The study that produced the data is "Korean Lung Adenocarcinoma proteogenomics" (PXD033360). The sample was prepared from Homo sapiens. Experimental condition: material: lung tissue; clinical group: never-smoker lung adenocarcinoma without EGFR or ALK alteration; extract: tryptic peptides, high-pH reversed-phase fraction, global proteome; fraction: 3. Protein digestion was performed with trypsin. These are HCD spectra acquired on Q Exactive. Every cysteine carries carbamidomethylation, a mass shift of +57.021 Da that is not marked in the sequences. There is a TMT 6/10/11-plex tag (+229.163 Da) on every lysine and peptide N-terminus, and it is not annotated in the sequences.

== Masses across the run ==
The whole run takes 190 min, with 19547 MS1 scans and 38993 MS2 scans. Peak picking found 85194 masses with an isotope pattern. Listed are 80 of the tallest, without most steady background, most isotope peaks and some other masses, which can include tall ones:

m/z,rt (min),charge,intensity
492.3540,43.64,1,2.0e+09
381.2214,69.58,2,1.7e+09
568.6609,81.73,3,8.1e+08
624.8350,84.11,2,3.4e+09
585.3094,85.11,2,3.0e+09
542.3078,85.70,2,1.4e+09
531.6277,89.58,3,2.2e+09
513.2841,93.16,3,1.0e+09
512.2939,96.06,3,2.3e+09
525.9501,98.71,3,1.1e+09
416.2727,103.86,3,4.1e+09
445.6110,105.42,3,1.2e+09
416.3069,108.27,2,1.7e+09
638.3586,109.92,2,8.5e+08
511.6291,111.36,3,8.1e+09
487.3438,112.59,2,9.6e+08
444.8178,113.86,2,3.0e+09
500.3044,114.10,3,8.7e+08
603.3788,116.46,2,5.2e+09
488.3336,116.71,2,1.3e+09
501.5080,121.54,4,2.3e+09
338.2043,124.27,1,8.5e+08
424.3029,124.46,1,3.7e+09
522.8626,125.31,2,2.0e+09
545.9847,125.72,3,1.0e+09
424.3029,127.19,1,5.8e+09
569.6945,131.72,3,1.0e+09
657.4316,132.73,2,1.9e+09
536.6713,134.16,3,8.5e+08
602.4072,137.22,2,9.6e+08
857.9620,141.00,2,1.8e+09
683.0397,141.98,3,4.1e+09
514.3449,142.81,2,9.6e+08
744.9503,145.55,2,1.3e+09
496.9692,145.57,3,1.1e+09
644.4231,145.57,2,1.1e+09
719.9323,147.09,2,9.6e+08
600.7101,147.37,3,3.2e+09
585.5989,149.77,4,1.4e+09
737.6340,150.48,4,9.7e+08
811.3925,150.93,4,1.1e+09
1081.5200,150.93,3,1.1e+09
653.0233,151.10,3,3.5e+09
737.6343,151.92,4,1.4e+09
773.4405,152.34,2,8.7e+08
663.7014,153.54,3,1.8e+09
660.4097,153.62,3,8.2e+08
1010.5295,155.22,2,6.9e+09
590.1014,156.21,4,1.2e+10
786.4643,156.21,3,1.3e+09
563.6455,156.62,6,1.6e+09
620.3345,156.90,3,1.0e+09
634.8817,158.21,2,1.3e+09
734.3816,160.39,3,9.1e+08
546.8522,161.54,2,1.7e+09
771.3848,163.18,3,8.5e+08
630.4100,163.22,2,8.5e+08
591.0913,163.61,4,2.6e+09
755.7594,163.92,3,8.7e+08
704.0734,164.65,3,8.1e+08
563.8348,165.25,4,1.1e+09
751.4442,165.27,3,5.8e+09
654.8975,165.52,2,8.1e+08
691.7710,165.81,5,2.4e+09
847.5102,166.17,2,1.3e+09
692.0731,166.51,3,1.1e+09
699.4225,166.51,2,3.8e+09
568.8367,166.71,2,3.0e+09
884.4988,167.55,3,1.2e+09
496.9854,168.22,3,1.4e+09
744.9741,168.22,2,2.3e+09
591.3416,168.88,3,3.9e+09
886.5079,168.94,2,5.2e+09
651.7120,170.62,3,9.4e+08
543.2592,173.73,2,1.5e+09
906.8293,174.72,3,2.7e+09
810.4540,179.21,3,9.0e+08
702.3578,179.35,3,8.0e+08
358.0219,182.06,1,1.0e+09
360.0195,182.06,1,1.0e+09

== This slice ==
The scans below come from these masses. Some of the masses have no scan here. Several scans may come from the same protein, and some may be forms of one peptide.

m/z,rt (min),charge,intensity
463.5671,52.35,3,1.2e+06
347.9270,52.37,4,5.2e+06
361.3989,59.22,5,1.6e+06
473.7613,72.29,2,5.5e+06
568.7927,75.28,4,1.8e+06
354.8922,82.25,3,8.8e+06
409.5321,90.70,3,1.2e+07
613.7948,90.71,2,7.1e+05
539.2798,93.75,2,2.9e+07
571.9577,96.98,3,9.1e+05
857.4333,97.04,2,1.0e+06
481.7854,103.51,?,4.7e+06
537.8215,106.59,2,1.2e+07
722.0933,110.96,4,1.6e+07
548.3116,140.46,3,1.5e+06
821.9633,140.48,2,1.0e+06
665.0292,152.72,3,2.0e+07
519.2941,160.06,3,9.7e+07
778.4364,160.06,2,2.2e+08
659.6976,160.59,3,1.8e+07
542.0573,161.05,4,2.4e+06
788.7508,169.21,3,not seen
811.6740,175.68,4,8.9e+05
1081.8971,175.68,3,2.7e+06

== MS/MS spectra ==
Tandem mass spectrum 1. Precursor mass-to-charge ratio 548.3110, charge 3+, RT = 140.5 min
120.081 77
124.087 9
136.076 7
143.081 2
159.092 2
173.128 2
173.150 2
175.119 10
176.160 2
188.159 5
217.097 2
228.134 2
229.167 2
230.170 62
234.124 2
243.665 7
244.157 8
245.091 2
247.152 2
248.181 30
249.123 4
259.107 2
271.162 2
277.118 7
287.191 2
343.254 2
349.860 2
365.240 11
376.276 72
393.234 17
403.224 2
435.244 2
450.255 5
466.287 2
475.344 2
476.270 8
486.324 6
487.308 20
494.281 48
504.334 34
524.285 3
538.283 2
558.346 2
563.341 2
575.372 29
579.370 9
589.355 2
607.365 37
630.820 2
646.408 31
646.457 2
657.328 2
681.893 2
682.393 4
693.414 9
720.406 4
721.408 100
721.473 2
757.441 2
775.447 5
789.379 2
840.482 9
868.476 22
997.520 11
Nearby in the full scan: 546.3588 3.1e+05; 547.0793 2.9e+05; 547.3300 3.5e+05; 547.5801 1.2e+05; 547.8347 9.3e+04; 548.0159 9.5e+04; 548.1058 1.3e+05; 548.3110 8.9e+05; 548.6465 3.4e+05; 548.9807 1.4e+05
Candidates:
1. YTLNFEAAQK - very strong, 99%
Protein: Versican core protein (VCAN, P13611)
Assignments:
120.081: imm. F
136.076: imm. Y
143.081: int(AA)
228.134: int(LN)
230.170: intact tag
244.157: y2-NH3++
249.123: int(FE-CO)
259.107: int(FE-H2O)
277.118: int(FE)
365.240: a1
376.276: y1
393.234: b1
466.287: a2
476.270: b2-H2O
486.324: y2-H2O
487.308: y2-NH3
494.281: b2
504.334: y2
558.346: y3-NH3
575.372: y3
579.370: a3
589.355: b3-H2O
607.365: b3
646.408: y4
693.414: a4
721.408: b4
757.441: y5-H2O
775.447: y5
840.482: a5
868.476: b5
997.520: b6

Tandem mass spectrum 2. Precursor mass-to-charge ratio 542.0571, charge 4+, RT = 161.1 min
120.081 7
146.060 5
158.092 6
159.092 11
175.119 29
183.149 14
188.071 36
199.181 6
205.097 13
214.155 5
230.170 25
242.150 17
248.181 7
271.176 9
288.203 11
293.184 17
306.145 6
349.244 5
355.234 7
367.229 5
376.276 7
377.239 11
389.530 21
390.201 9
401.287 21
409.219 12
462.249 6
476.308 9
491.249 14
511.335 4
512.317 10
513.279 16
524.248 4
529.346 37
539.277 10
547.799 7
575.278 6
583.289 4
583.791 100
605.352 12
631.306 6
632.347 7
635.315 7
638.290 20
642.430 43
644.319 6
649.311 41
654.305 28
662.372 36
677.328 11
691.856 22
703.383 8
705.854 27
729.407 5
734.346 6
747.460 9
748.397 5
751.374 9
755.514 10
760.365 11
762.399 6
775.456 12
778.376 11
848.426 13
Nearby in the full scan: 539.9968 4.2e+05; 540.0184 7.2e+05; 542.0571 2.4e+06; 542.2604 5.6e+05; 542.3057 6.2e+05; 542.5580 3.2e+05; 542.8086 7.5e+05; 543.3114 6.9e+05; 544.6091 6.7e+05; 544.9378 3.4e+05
Candidates:
1. HGDDLRQDMLILQILR - very strong, 99%
Protein: Phosphatidylinositol 4,5-bisphosphate 3-kinase catalytic subunit gamma isoform (PIK3CG, P48736)
Assignments:
158.092: y1-NH3
175.119: y1
214.155: int(LQ-CO)
230.170: intact tag
242.150: int(LQ)
271.176: y2-NH3
288.203: y2
355.234: int(ILQ)
367.229: b1
389.530: b8+++
401.287: y3
462.249: b6++
511.335: y4-H2O
512.317: y4-NH3
513.279: int(DLRQ)
529.346: y4
539.277: b3
575.278: b8-NH3++
583.791: b8++
642.430: y5
649.311: b9++
654.305: b4
705.854: b10++
747.460: y12-H2O++
755.514: y6
762.399: b11++

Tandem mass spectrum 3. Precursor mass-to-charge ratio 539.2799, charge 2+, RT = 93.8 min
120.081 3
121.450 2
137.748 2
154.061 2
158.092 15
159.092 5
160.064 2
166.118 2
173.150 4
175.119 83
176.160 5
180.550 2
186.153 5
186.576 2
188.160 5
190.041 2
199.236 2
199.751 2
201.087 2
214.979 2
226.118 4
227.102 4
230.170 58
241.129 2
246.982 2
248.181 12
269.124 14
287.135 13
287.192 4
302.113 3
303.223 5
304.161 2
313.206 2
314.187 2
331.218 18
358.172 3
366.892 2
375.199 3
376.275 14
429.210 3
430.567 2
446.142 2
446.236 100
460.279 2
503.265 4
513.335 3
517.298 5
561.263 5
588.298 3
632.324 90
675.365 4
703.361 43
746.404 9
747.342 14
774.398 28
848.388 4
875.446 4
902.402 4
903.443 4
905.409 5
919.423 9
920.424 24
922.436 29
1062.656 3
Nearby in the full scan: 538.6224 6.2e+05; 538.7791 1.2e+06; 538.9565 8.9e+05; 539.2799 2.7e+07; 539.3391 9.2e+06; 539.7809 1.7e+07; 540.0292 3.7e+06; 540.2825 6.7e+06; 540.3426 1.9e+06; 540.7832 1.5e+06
Candidates:
1. TWDAAER - very strong, 99%
Protein: Versican core protein (VCAN, P13611)
Assignments:
158.092: y1-NH3
159.092: imm. W
175.119: y1
201.087: int(AE)
230.170: intact tag
287.135: y2-NH3
302.113: int(WD)
303.223: a1
304.161: y2
331.218: b1
358.172: y3-NH3
375.199: y3
429.210: y4-NH3
446.236: y4
517.298: b2
561.263: y5
632.324: b3
675.365: a4
703.361: b4
746.404: a5
747.342: y6
774.398: b5
875.446: a6
903.443: b6

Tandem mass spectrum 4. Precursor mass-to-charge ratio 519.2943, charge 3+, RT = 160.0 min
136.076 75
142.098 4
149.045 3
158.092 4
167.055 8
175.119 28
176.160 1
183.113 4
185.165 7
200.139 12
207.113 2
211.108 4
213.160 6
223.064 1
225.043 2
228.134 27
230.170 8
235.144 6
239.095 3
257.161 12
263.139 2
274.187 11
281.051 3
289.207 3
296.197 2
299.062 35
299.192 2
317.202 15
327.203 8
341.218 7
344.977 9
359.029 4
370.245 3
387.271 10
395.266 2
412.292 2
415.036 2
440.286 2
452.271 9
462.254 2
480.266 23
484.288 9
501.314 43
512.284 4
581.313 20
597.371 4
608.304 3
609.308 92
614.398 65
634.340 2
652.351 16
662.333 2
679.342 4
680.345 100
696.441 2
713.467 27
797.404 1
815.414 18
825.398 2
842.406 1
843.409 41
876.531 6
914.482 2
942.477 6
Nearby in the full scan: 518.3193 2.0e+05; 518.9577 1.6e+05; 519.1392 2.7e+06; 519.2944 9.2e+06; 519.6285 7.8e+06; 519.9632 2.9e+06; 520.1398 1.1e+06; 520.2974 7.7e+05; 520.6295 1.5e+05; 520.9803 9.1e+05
Candidates:
1. SYEAYVLNIVR - very strong, 99%
Protein: Sodium/potassium-transporting ATPase subunit beta-1 (ATP1B1, P05026)
Assignments:
136.076: imm. Y
158.092: y1-NH3
175.119: y1
185.165: int(VL-CO)
200.139: int(LN-CO)
213.160: int(VL)
228.134: int(LN)
230.170: intact tag
235.144: int(YV-CO)
257.161: y2-NH3
263.139: int(YV)
274.187: y2
289.207: a1
299.192: y5-NH3++
317.202: b1
327.203: int(VLN)
341.218: int(LNI)
370.245: y3-NH3
387.271: y3
440.286: int(VLNI)
452.271: a2
462.254: b2-H2O
480.266: b2
484.288: y4-NH3
501.314: y4
581.313: a3
597.371: y5-NH3
609.308: b3
614.398: y5
652.351: a4
662.333: b4-H2O
680.345: b4
696.441: y6-NH3
713.467: y6
815.414: a5
825.398: b5-H2O
843.409: b5
876.531: y7
914.482: a6
942.477: b6

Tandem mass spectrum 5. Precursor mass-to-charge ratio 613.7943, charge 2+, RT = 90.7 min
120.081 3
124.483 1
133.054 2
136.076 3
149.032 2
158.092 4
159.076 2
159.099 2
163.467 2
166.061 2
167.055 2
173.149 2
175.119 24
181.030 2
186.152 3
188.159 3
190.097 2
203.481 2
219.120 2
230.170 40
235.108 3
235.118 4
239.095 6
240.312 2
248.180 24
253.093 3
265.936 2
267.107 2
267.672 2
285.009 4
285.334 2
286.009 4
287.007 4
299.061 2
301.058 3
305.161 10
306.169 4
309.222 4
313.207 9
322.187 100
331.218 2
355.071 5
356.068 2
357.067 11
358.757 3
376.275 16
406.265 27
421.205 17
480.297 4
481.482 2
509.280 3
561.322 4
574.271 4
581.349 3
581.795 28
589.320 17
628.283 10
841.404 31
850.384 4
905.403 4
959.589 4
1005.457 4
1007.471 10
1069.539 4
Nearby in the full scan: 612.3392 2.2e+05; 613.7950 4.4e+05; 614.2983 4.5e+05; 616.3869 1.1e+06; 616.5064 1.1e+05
Candidates:
1. M(ox)FEHDFR - strong, 95%
Protein: Versican core protein (VCAN, P13611)
Assignments:
120.081: imm. F
158.092: y1-NH3
175.119: y1
230.170: intact tag
305.161: y2-NH3
322.187: y2
574.271: y4
581.795: p-CH4SO++
589.320: b3-CH4SO
841.404: b5-CH4SO
850.384: y6
905.403: b5

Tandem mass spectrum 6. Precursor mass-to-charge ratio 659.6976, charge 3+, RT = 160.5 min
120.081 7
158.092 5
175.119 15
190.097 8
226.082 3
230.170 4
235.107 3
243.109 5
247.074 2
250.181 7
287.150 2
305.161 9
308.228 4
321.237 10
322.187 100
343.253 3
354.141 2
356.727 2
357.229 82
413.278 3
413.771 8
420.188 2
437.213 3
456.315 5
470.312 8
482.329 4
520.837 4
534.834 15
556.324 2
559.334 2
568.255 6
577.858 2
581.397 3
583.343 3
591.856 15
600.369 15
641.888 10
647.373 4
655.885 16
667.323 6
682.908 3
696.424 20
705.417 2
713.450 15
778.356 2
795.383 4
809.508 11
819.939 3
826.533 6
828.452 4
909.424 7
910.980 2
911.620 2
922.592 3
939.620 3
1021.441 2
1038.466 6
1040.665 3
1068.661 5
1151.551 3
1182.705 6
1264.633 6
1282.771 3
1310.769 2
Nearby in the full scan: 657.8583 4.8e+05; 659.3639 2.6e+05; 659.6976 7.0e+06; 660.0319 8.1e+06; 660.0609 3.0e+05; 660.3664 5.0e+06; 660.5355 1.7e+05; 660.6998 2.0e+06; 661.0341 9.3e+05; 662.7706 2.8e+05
Candidates:
1. IRVDIIENQVMDFR - very strong, 99%
Protein: Glutathione S-transferase Mu 3 (GSTM3, P21266)
Assignments:
120.081: imm. F
158.092: y1-NH3
175.119: y1
230.170: intact tag
243.109: int(NQ)
247.074: int(MD)
250.181: b2++
305.161: y2-NH3
322.187: y2
343.253: b1
357.229: b4++
413.771: b5++
420.188: y3-NH3
437.213: y3
470.312: b6++
482.329: b2-NH3
534.834: b7++
568.255: y4
581.397: b3-NH3
583.343: b8-NH3++
591.856: b8++
647.373: b9-NH3++
655.885: b9++
667.323: y5
696.424: b4-NH3
705.417: b10++
713.450: b4
778.356: y6-NH3
795.383: y6
809.508: b5-NH3
819.939: b12-NH3++
826.533: b5
828.452: b12++
909.424: y7
911.620: a6
922.592: b6-NH3
939.620: b6
1021.441: y8-NH3
1038.466: y8
1040.665: a7
1068.661: b7
1151.551: y9
1182.705: b8
1264.633: y10
1282.771: a9
1310.769: b9

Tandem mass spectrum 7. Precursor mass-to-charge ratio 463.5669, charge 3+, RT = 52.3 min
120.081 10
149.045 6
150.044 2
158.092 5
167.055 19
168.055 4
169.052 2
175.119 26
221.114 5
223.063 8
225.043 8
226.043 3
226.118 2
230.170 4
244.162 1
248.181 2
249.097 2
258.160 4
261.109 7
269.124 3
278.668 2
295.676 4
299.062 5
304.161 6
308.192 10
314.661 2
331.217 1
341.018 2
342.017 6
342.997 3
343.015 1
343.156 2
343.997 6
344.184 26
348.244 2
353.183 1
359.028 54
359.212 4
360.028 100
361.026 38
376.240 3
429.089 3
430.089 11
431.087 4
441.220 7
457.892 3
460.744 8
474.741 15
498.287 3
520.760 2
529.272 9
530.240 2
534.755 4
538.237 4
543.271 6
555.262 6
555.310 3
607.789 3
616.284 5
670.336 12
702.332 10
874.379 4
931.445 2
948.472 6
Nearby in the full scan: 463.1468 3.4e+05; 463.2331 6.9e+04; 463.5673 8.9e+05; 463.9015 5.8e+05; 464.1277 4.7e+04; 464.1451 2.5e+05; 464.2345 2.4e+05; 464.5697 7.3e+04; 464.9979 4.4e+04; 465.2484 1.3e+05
Candidates:
1. ERGDFNHER - very strong, 99%
Protein: Sodium/potassium-transporting ATPase subunit beta-1 (ATP1B1, P05026)
Assignments:
120.081: imm. F
158.092: y1-NH3
175.119: y1
221.114: y3++
230.170: intact tag
258.160: b2++
304.161: y2
331.217: a1
343.156: y5-NH3++
344.184: b4++
359.212: b1
441.220: y3
457.892: p-NH3+++
474.741: b6++
498.287: b2-NH3
534.755: b7-NH3++
538.237: y4-NH3
543.271: b7++
555.262: y4
555.310: b3-NH3
607.789: b8++
670.336: b4-NH3
702.332: y5
874.379: y7
931.445: b6-NH3
948.472: b6

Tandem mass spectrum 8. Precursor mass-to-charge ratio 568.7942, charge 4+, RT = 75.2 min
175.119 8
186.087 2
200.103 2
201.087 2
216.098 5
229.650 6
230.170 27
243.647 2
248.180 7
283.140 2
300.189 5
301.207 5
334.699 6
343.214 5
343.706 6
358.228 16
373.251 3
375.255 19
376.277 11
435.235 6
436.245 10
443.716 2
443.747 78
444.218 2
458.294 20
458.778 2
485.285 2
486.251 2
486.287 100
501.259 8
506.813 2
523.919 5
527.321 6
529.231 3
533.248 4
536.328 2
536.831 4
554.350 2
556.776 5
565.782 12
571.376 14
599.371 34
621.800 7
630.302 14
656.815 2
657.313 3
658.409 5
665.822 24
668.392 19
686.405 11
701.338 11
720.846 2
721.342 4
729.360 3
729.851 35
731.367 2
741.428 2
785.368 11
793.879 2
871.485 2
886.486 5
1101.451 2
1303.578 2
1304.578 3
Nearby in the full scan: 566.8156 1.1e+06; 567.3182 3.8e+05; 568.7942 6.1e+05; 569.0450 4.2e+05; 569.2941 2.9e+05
Candidates:
1. AGQLSQGAAEEDHGCRK - very strong, 99%
Protein: C-type mannose receptor 2 (MRC2, Q9UBG0)
Assignments:
186.087: int(GQ)
200.103: int(GAA)
201.087: int(AE)
216.098: int(SQ)
230.170: intact tag
301.207: b1
358.228: b2
376.277: y1
435.235: y5-NH3++
443.747: y5++
444.218: y9+++
458.294: a3
486.287: b3
501.259: y6++
556.776: y7-H2O++
565.782: y7++
571.376: a4
599.371: b4
630.302: y8++
656.815: y9-H2O++
657.313: y9-NH3++
658.409: a5
665.822: y9++
668.392: b5-H2O
686.405: b5
701.338: y10++
720.846: y11-H2O++
721.342: y11-NH3++
729.851: y11++
785.368: y12-NH3++
793.879: y12++
871.485: b7
886.486: y5

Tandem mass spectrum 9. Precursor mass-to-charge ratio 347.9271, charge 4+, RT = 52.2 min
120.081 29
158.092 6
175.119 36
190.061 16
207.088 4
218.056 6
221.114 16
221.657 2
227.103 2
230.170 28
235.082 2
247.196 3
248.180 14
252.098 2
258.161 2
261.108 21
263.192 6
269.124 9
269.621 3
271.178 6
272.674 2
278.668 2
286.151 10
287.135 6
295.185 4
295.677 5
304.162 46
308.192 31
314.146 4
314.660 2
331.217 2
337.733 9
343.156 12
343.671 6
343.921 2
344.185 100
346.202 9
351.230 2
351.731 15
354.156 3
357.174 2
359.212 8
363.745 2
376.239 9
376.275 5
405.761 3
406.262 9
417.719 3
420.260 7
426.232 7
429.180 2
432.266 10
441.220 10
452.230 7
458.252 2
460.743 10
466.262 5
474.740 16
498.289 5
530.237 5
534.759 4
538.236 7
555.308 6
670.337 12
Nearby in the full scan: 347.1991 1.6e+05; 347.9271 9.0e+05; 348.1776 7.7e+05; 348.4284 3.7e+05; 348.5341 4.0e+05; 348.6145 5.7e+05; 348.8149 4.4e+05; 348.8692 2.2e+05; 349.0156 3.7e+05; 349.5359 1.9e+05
Same neutral mass as scan 7, at another charge and at about the same time. Shared peaks include that scan's b1, b2++, b4++, b6++, y1, y2, y3 and y3++.
Candidates:
1. ERGDFNHER - very strong, 99%
Protein: Sodium/potassium-transporting ATPase subunit beta-1 (ATP1B1, P05026)
Assignments:
120.081: imm. F
158.092: y1-NH3
175.119: y1
221.114: y3++
230.170: intact tag
258.161: b2++
269.621: y4-NH3++
286.151: y2-H2O
287.135: y2-NH3
304.162: y2
331.217: a1
343.156: y5-NH3++
343.671: p-NH3++++
343.921: p-NH3++++ 13C
344.185: b4++
359.212: b1
417.719: b5++
429.180: y7-NH3++
441.220: y3
474.740: b6++
498.289: b2-NH3
534.759: b7-NH3++
538.236: y4-NH3
555.308: b3-NH3
670.337: b4-NH3

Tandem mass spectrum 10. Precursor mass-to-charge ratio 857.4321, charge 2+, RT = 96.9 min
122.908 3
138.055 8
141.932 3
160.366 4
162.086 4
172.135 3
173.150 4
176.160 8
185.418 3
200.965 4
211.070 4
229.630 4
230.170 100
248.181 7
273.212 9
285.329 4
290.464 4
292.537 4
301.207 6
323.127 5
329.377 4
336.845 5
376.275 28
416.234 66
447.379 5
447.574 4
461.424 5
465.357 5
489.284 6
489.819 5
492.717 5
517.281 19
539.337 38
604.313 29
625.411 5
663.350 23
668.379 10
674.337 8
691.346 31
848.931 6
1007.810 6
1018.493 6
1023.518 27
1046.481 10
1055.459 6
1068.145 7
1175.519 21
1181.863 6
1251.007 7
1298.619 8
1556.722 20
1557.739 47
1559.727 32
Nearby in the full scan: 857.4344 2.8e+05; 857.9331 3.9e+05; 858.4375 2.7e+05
Candidates:
1. ADTSSPEEEYK - very strong, 99%
Protein: Nck-associated protein 1-like (NCKAP1L, P55160)
Assignments:
230.170: intact tag
273.212: a1
301.207: b1
376.275: y1
416.234: b2
489.284: a3
517.281: b3
539.337: y2
604.313: b4
663.350: a5
668.379: y3
691.346: b5
1018.493: a8
1023.518: y6
1046.481: b8
1175.519: b9
1298.619: y9

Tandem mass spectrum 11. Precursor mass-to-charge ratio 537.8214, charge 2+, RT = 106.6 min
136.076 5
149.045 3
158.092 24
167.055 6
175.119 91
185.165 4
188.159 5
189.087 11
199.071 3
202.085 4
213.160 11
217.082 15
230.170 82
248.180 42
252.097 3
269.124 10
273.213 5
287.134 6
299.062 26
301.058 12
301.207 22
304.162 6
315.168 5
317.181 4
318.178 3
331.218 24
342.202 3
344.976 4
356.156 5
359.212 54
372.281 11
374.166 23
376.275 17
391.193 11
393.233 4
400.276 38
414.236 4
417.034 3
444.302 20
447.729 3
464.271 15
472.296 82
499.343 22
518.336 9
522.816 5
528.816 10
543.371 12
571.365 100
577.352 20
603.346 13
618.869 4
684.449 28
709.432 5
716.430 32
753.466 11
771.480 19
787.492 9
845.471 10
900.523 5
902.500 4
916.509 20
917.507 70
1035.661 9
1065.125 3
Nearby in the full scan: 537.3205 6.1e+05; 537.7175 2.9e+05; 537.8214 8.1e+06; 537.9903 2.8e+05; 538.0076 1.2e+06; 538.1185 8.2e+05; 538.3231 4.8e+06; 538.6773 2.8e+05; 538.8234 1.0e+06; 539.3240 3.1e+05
Candidates:
1. EIVISER - very strong, 99%
Protein: Versican core protein (VCAN, P13611)
Assignments:
158.092: y1-NH3
175.119: y1
185.165: int(IV-CO)
189.087: int(SE-CO)
199.071: int(SE-H2O)
213.160: int(IV)
217.082: int(SE)
230.170: intact tag
287.134: y2-NH3
304.162: y2
331.218: a1
359.212: b1
374.166: y3-NH3
391.193: y3
444.302: a2
472.296: b2
528.816: p-H2O++
543.371: a3
571.365: b3
603.346: y5
684.449: b4
716.430: y6
753.466: b5-H2O
771.480: b5
900.523: b6

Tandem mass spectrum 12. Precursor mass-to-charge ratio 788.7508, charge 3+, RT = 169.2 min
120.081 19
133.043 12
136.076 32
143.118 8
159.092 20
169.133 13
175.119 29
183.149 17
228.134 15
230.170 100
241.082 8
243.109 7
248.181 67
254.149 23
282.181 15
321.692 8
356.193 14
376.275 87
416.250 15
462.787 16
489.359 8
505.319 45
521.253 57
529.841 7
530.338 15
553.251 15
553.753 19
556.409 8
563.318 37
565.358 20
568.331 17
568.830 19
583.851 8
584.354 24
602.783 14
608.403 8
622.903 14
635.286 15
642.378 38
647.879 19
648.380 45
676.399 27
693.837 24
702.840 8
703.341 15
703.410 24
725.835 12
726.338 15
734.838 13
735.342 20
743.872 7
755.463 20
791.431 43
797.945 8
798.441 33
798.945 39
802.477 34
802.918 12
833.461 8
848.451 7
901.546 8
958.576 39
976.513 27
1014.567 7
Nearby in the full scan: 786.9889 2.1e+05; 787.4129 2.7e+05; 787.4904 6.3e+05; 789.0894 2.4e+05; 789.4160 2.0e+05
Candidates:
1. WFLN(deam)GQEETAGVVSTNLIR - very strong, 99%
Protein: HLA class II histocompatibility antigen, DP beta 1 chain (HLA-DPB1, P04440)
Assignments:
120.081: imm. F
159.092: imm. W
175.119: y1
228.134: int(AGV)
230.170: intact tag
416.250: b1
563.318: b2
676.399: b3
703.410: y6
791.431: b4
802.477: y7
848.451: b5
901.546: y8
958.576: y9
976.513: b6

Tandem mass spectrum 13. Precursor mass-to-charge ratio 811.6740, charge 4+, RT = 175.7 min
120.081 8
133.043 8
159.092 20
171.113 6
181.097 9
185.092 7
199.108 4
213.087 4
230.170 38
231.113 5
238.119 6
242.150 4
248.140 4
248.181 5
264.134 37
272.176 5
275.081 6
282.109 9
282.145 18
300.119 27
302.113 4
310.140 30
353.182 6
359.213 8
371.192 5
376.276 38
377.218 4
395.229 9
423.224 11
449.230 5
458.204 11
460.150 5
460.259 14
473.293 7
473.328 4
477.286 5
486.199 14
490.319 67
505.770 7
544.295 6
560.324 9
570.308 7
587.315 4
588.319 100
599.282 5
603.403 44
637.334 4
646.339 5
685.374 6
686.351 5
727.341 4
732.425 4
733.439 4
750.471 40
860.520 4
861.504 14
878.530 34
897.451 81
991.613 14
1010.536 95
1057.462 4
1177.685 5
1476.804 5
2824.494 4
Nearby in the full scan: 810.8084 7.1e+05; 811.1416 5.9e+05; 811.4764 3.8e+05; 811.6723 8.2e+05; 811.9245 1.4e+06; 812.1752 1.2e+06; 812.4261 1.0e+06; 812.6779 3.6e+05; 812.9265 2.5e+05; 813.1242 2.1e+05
Candidates:
1. ETQPPDLPTTALGGCPSDWIQFLNK - very strong, 99%
Protein: C-type mannose receptor 2 (MRC2, Q9UBG0)
Assignments:
120.081: imm. F
133.043: imm. C(cam)
159.092: imm. W
171.113: int(LG)
181.097: int(PT-H2O)
185.092: int(PS)
199.108: int(PT)
213.087: int(PD)
230.170: intact tag
242.150: int(IQ)
275.081: int(GGC)
282.109: int(PSD-H2O)
300.119: int(PSD)
302.113: int(DW)
310.140: int(PPD)
359.213: b1
371.192: int(PTTA)
376.276: y1
423.224: int(PPDL)
460.150: int(CPSD)
460.259: b2
473.293: y2-NH3
486.199: int(PSDW)
490.319: y2
560.324: a3
570.308: b3-H2O
588.319: b3
599.282: int(PSDWI)
603.403: y3
685.374: b4
727.341: int(PSDWIQ)
733.439: y4-NH3
750.471: y4
861.504: y5-NH3
878.530: y5
897.451: b6
991.613: y6
1010.536: b7
1177.685: y7
1476.804: y10

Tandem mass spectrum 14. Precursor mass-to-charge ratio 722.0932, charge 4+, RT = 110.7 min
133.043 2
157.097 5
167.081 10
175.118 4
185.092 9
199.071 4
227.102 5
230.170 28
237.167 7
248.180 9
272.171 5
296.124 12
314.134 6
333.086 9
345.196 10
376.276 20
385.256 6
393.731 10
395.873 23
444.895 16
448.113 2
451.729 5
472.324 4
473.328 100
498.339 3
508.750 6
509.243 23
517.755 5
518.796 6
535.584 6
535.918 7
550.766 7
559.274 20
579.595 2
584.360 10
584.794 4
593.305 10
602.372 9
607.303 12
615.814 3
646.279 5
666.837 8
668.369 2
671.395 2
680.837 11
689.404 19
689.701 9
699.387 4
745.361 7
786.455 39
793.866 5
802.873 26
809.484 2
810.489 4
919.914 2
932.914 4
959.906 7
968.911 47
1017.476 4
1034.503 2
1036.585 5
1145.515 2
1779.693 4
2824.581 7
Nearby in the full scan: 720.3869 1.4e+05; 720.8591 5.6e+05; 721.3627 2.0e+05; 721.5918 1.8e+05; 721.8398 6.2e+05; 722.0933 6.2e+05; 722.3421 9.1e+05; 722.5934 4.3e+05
Candidates:
1. DSAQRDDM(ox)IFEDCGDVPSEPK - strong, 90%
Protein: Sodium/potassium-transporting ATPase subunit beta-1 (ATP1B1, P05026)
Assignments:
133.043: imm. C(cam)
230.170: intact tag
237.167: y2++
296.124: int(PSE-H2O)
314.134: int(PSE)
333.086: int(DCG)
345.196: b1
376.276: y1
393.731: y5++
448.113: int(DCGD)
451.729: b6++
473.328: y2
509.243: b7++
584.360: y3-H2O
602.372: y3
671.395: y4-H2O
689.404: y4
786.455: y5
1017.476: b7

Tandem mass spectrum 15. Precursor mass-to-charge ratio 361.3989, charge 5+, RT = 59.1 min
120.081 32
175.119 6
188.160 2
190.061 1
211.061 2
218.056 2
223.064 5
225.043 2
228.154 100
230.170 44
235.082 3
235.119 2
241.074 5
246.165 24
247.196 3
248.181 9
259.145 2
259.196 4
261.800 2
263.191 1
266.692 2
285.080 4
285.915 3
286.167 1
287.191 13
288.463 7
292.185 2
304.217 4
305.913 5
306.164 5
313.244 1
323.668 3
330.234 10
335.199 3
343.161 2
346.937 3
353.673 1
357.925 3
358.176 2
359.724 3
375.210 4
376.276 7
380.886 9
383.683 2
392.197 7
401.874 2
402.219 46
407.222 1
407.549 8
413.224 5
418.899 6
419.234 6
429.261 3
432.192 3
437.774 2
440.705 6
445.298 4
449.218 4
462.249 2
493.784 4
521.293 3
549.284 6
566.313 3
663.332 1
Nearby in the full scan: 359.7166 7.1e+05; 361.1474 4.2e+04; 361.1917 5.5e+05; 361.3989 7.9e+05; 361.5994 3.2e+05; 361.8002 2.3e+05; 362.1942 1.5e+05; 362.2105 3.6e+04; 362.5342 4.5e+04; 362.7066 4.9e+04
Candidates:
1. GDFNHERGERK - very strong, 99%
Protein: Sodium/potassium-transporting ATPase subunit beta-1 (ATP1B1, P05026)
Assignments:
120.081: imm. F
230.170: intact tag
259.196: a1
266.692: y2++
287.191: b1
292.185: y5+++
335.199: y6+++
359.724: y4++
376.276: y1
380.886: y7+++
402.219: b2
418.899: y8+++
419.234: y8+++ 13C
429.261: y5-NH3++
437.774: y5++
493.784: y6-NH3++
521.293: a3
549.284: b3
663.332: b4

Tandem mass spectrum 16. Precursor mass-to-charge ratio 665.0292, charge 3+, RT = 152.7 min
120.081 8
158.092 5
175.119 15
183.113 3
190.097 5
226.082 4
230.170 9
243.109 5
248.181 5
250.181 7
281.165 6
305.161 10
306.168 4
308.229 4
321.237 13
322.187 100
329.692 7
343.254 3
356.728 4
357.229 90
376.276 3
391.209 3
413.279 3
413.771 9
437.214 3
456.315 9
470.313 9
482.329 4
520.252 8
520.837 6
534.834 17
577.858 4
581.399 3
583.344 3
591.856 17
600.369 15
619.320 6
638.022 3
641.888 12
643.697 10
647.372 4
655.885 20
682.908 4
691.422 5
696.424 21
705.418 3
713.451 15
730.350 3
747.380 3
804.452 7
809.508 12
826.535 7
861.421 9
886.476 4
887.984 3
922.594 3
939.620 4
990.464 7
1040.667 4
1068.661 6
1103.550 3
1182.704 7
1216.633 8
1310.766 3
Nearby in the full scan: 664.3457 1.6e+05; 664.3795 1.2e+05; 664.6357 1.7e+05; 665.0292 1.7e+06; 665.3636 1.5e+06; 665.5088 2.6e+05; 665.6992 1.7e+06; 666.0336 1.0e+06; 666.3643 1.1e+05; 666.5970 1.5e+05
Against scan 6, this peptide measures about 15.99 Da heavier. Shared peaks include that scan's b8, b8++, b9, b9++, b10++, y1, y2 and y3.
Candidates:
1. IRVDIIENQVM(ox)DFR - very strong, 99%
Protein: Glutathione S-transferase Mu 3 (GSTM3, P21266)
Assignments:
120.081: imm. F
158.092: y1-NH3
175.119: y1
230.170: intact tag
243.109: int(NQ)
250.181: b2++
305.161: y2-NH3
322.187: y2
343.254: b1
357.229: b4++
413.771: b5++
437.214: y3
470.313: b6++
482.329: b2-NH3
520.252: y4-CH4SO
534.834: b7++
581.399: b3-NH3
583.344: b8-NH3++
591.856: b8++
619.320: y5-CH4SO
643.697: p-CH4SO+++
647.372: b9-NH3++
655.885: b9++
696.424: b4-NH3
705.418: b10++
713.451: b4
747.380: y6-CH4SO
809.508: b5-NH3
826.535: b5
861.421: y7-CH4SO
922.594: b6-NH3
939.620: b6
990.464: y8-CH4SO
1040.667: a7
1068.661: b7
1103.550: y9-CH4SO
1182.704: b8
1216.633: y10-CH4SO
1310.766: b9

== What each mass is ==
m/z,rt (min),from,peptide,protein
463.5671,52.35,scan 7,ERGDFNHER,ATP1B1
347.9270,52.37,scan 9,ERGDFNHER,ATP1B1
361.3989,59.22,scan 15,GDFNHERGERK,ATP1B1
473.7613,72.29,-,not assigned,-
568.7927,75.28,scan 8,AGQLSQGAAEEDHGCRK,MRC2
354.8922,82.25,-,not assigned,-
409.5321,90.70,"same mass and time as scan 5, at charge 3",M(ox)FEHDFR,VCAN
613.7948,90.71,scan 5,M(ox)FEHDFR,VCAN
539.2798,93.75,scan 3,TWDAAER,VCAN
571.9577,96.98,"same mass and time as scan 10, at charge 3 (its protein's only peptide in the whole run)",ADTSSPEEEYK,NCKAP1L (rests on one peptide)
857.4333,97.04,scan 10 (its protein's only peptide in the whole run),ADTSSPEEEYK,NCKAP1L (rests on one peptide)
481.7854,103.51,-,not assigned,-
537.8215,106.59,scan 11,EIVISER,VCAN
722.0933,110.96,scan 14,DSAQRDDM(ox)IFEDCGDVPSEPK,ATP1B1
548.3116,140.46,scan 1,YTLNFEAAQK,VCAN
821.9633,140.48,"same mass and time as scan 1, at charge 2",YTLNFEAAQK,VCAN
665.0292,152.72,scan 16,IRVDIIENQVM(ox)DFR,GSTM3
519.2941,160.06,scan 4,SYEAYVLNIVR,ATP1B1
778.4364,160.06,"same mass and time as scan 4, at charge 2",SYEAYVLNIVR,ATP1B1
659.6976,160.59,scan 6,IRVDIIENQVMDFR,GSTM3
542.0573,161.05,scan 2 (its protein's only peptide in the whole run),HGDDLRQDMLILQILR,PIK3CG (rests on one peptide)
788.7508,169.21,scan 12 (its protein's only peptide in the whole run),WFLN(deam)GQEETAGVVSTNLIR,HLA-DPB1 (rests on one peptide)
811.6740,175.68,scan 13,ETQPPDLPTTALGGCPSDWIQFLNK,MRC2
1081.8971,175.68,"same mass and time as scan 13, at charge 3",ETQPPDLPTTALGGCPSDWIQFLNK,MRC2

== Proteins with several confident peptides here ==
- Scans 1, 3, 5 and 11: 4 peptides of Versican core protein (VCAN, P13611). These scans cover residues 161-170, 1905-1911, 3189-3195 and 3232-3238 of its 3396 residues.
- Scans 4, 7, 9, 14 and 15: 4 peptides of Sodium/potassium-transporting ATPase subunit beta-1 (ATP1B1, P05026). These scans cover residues 97-107 and 114-147 of its 303 residues.
- Scans 8 and 13: 2 peptides of C-type mannose receptor 2 (MRC2, Q9UBG0). These scans cover residues 507-523 and 958-982 of its 1479 residues.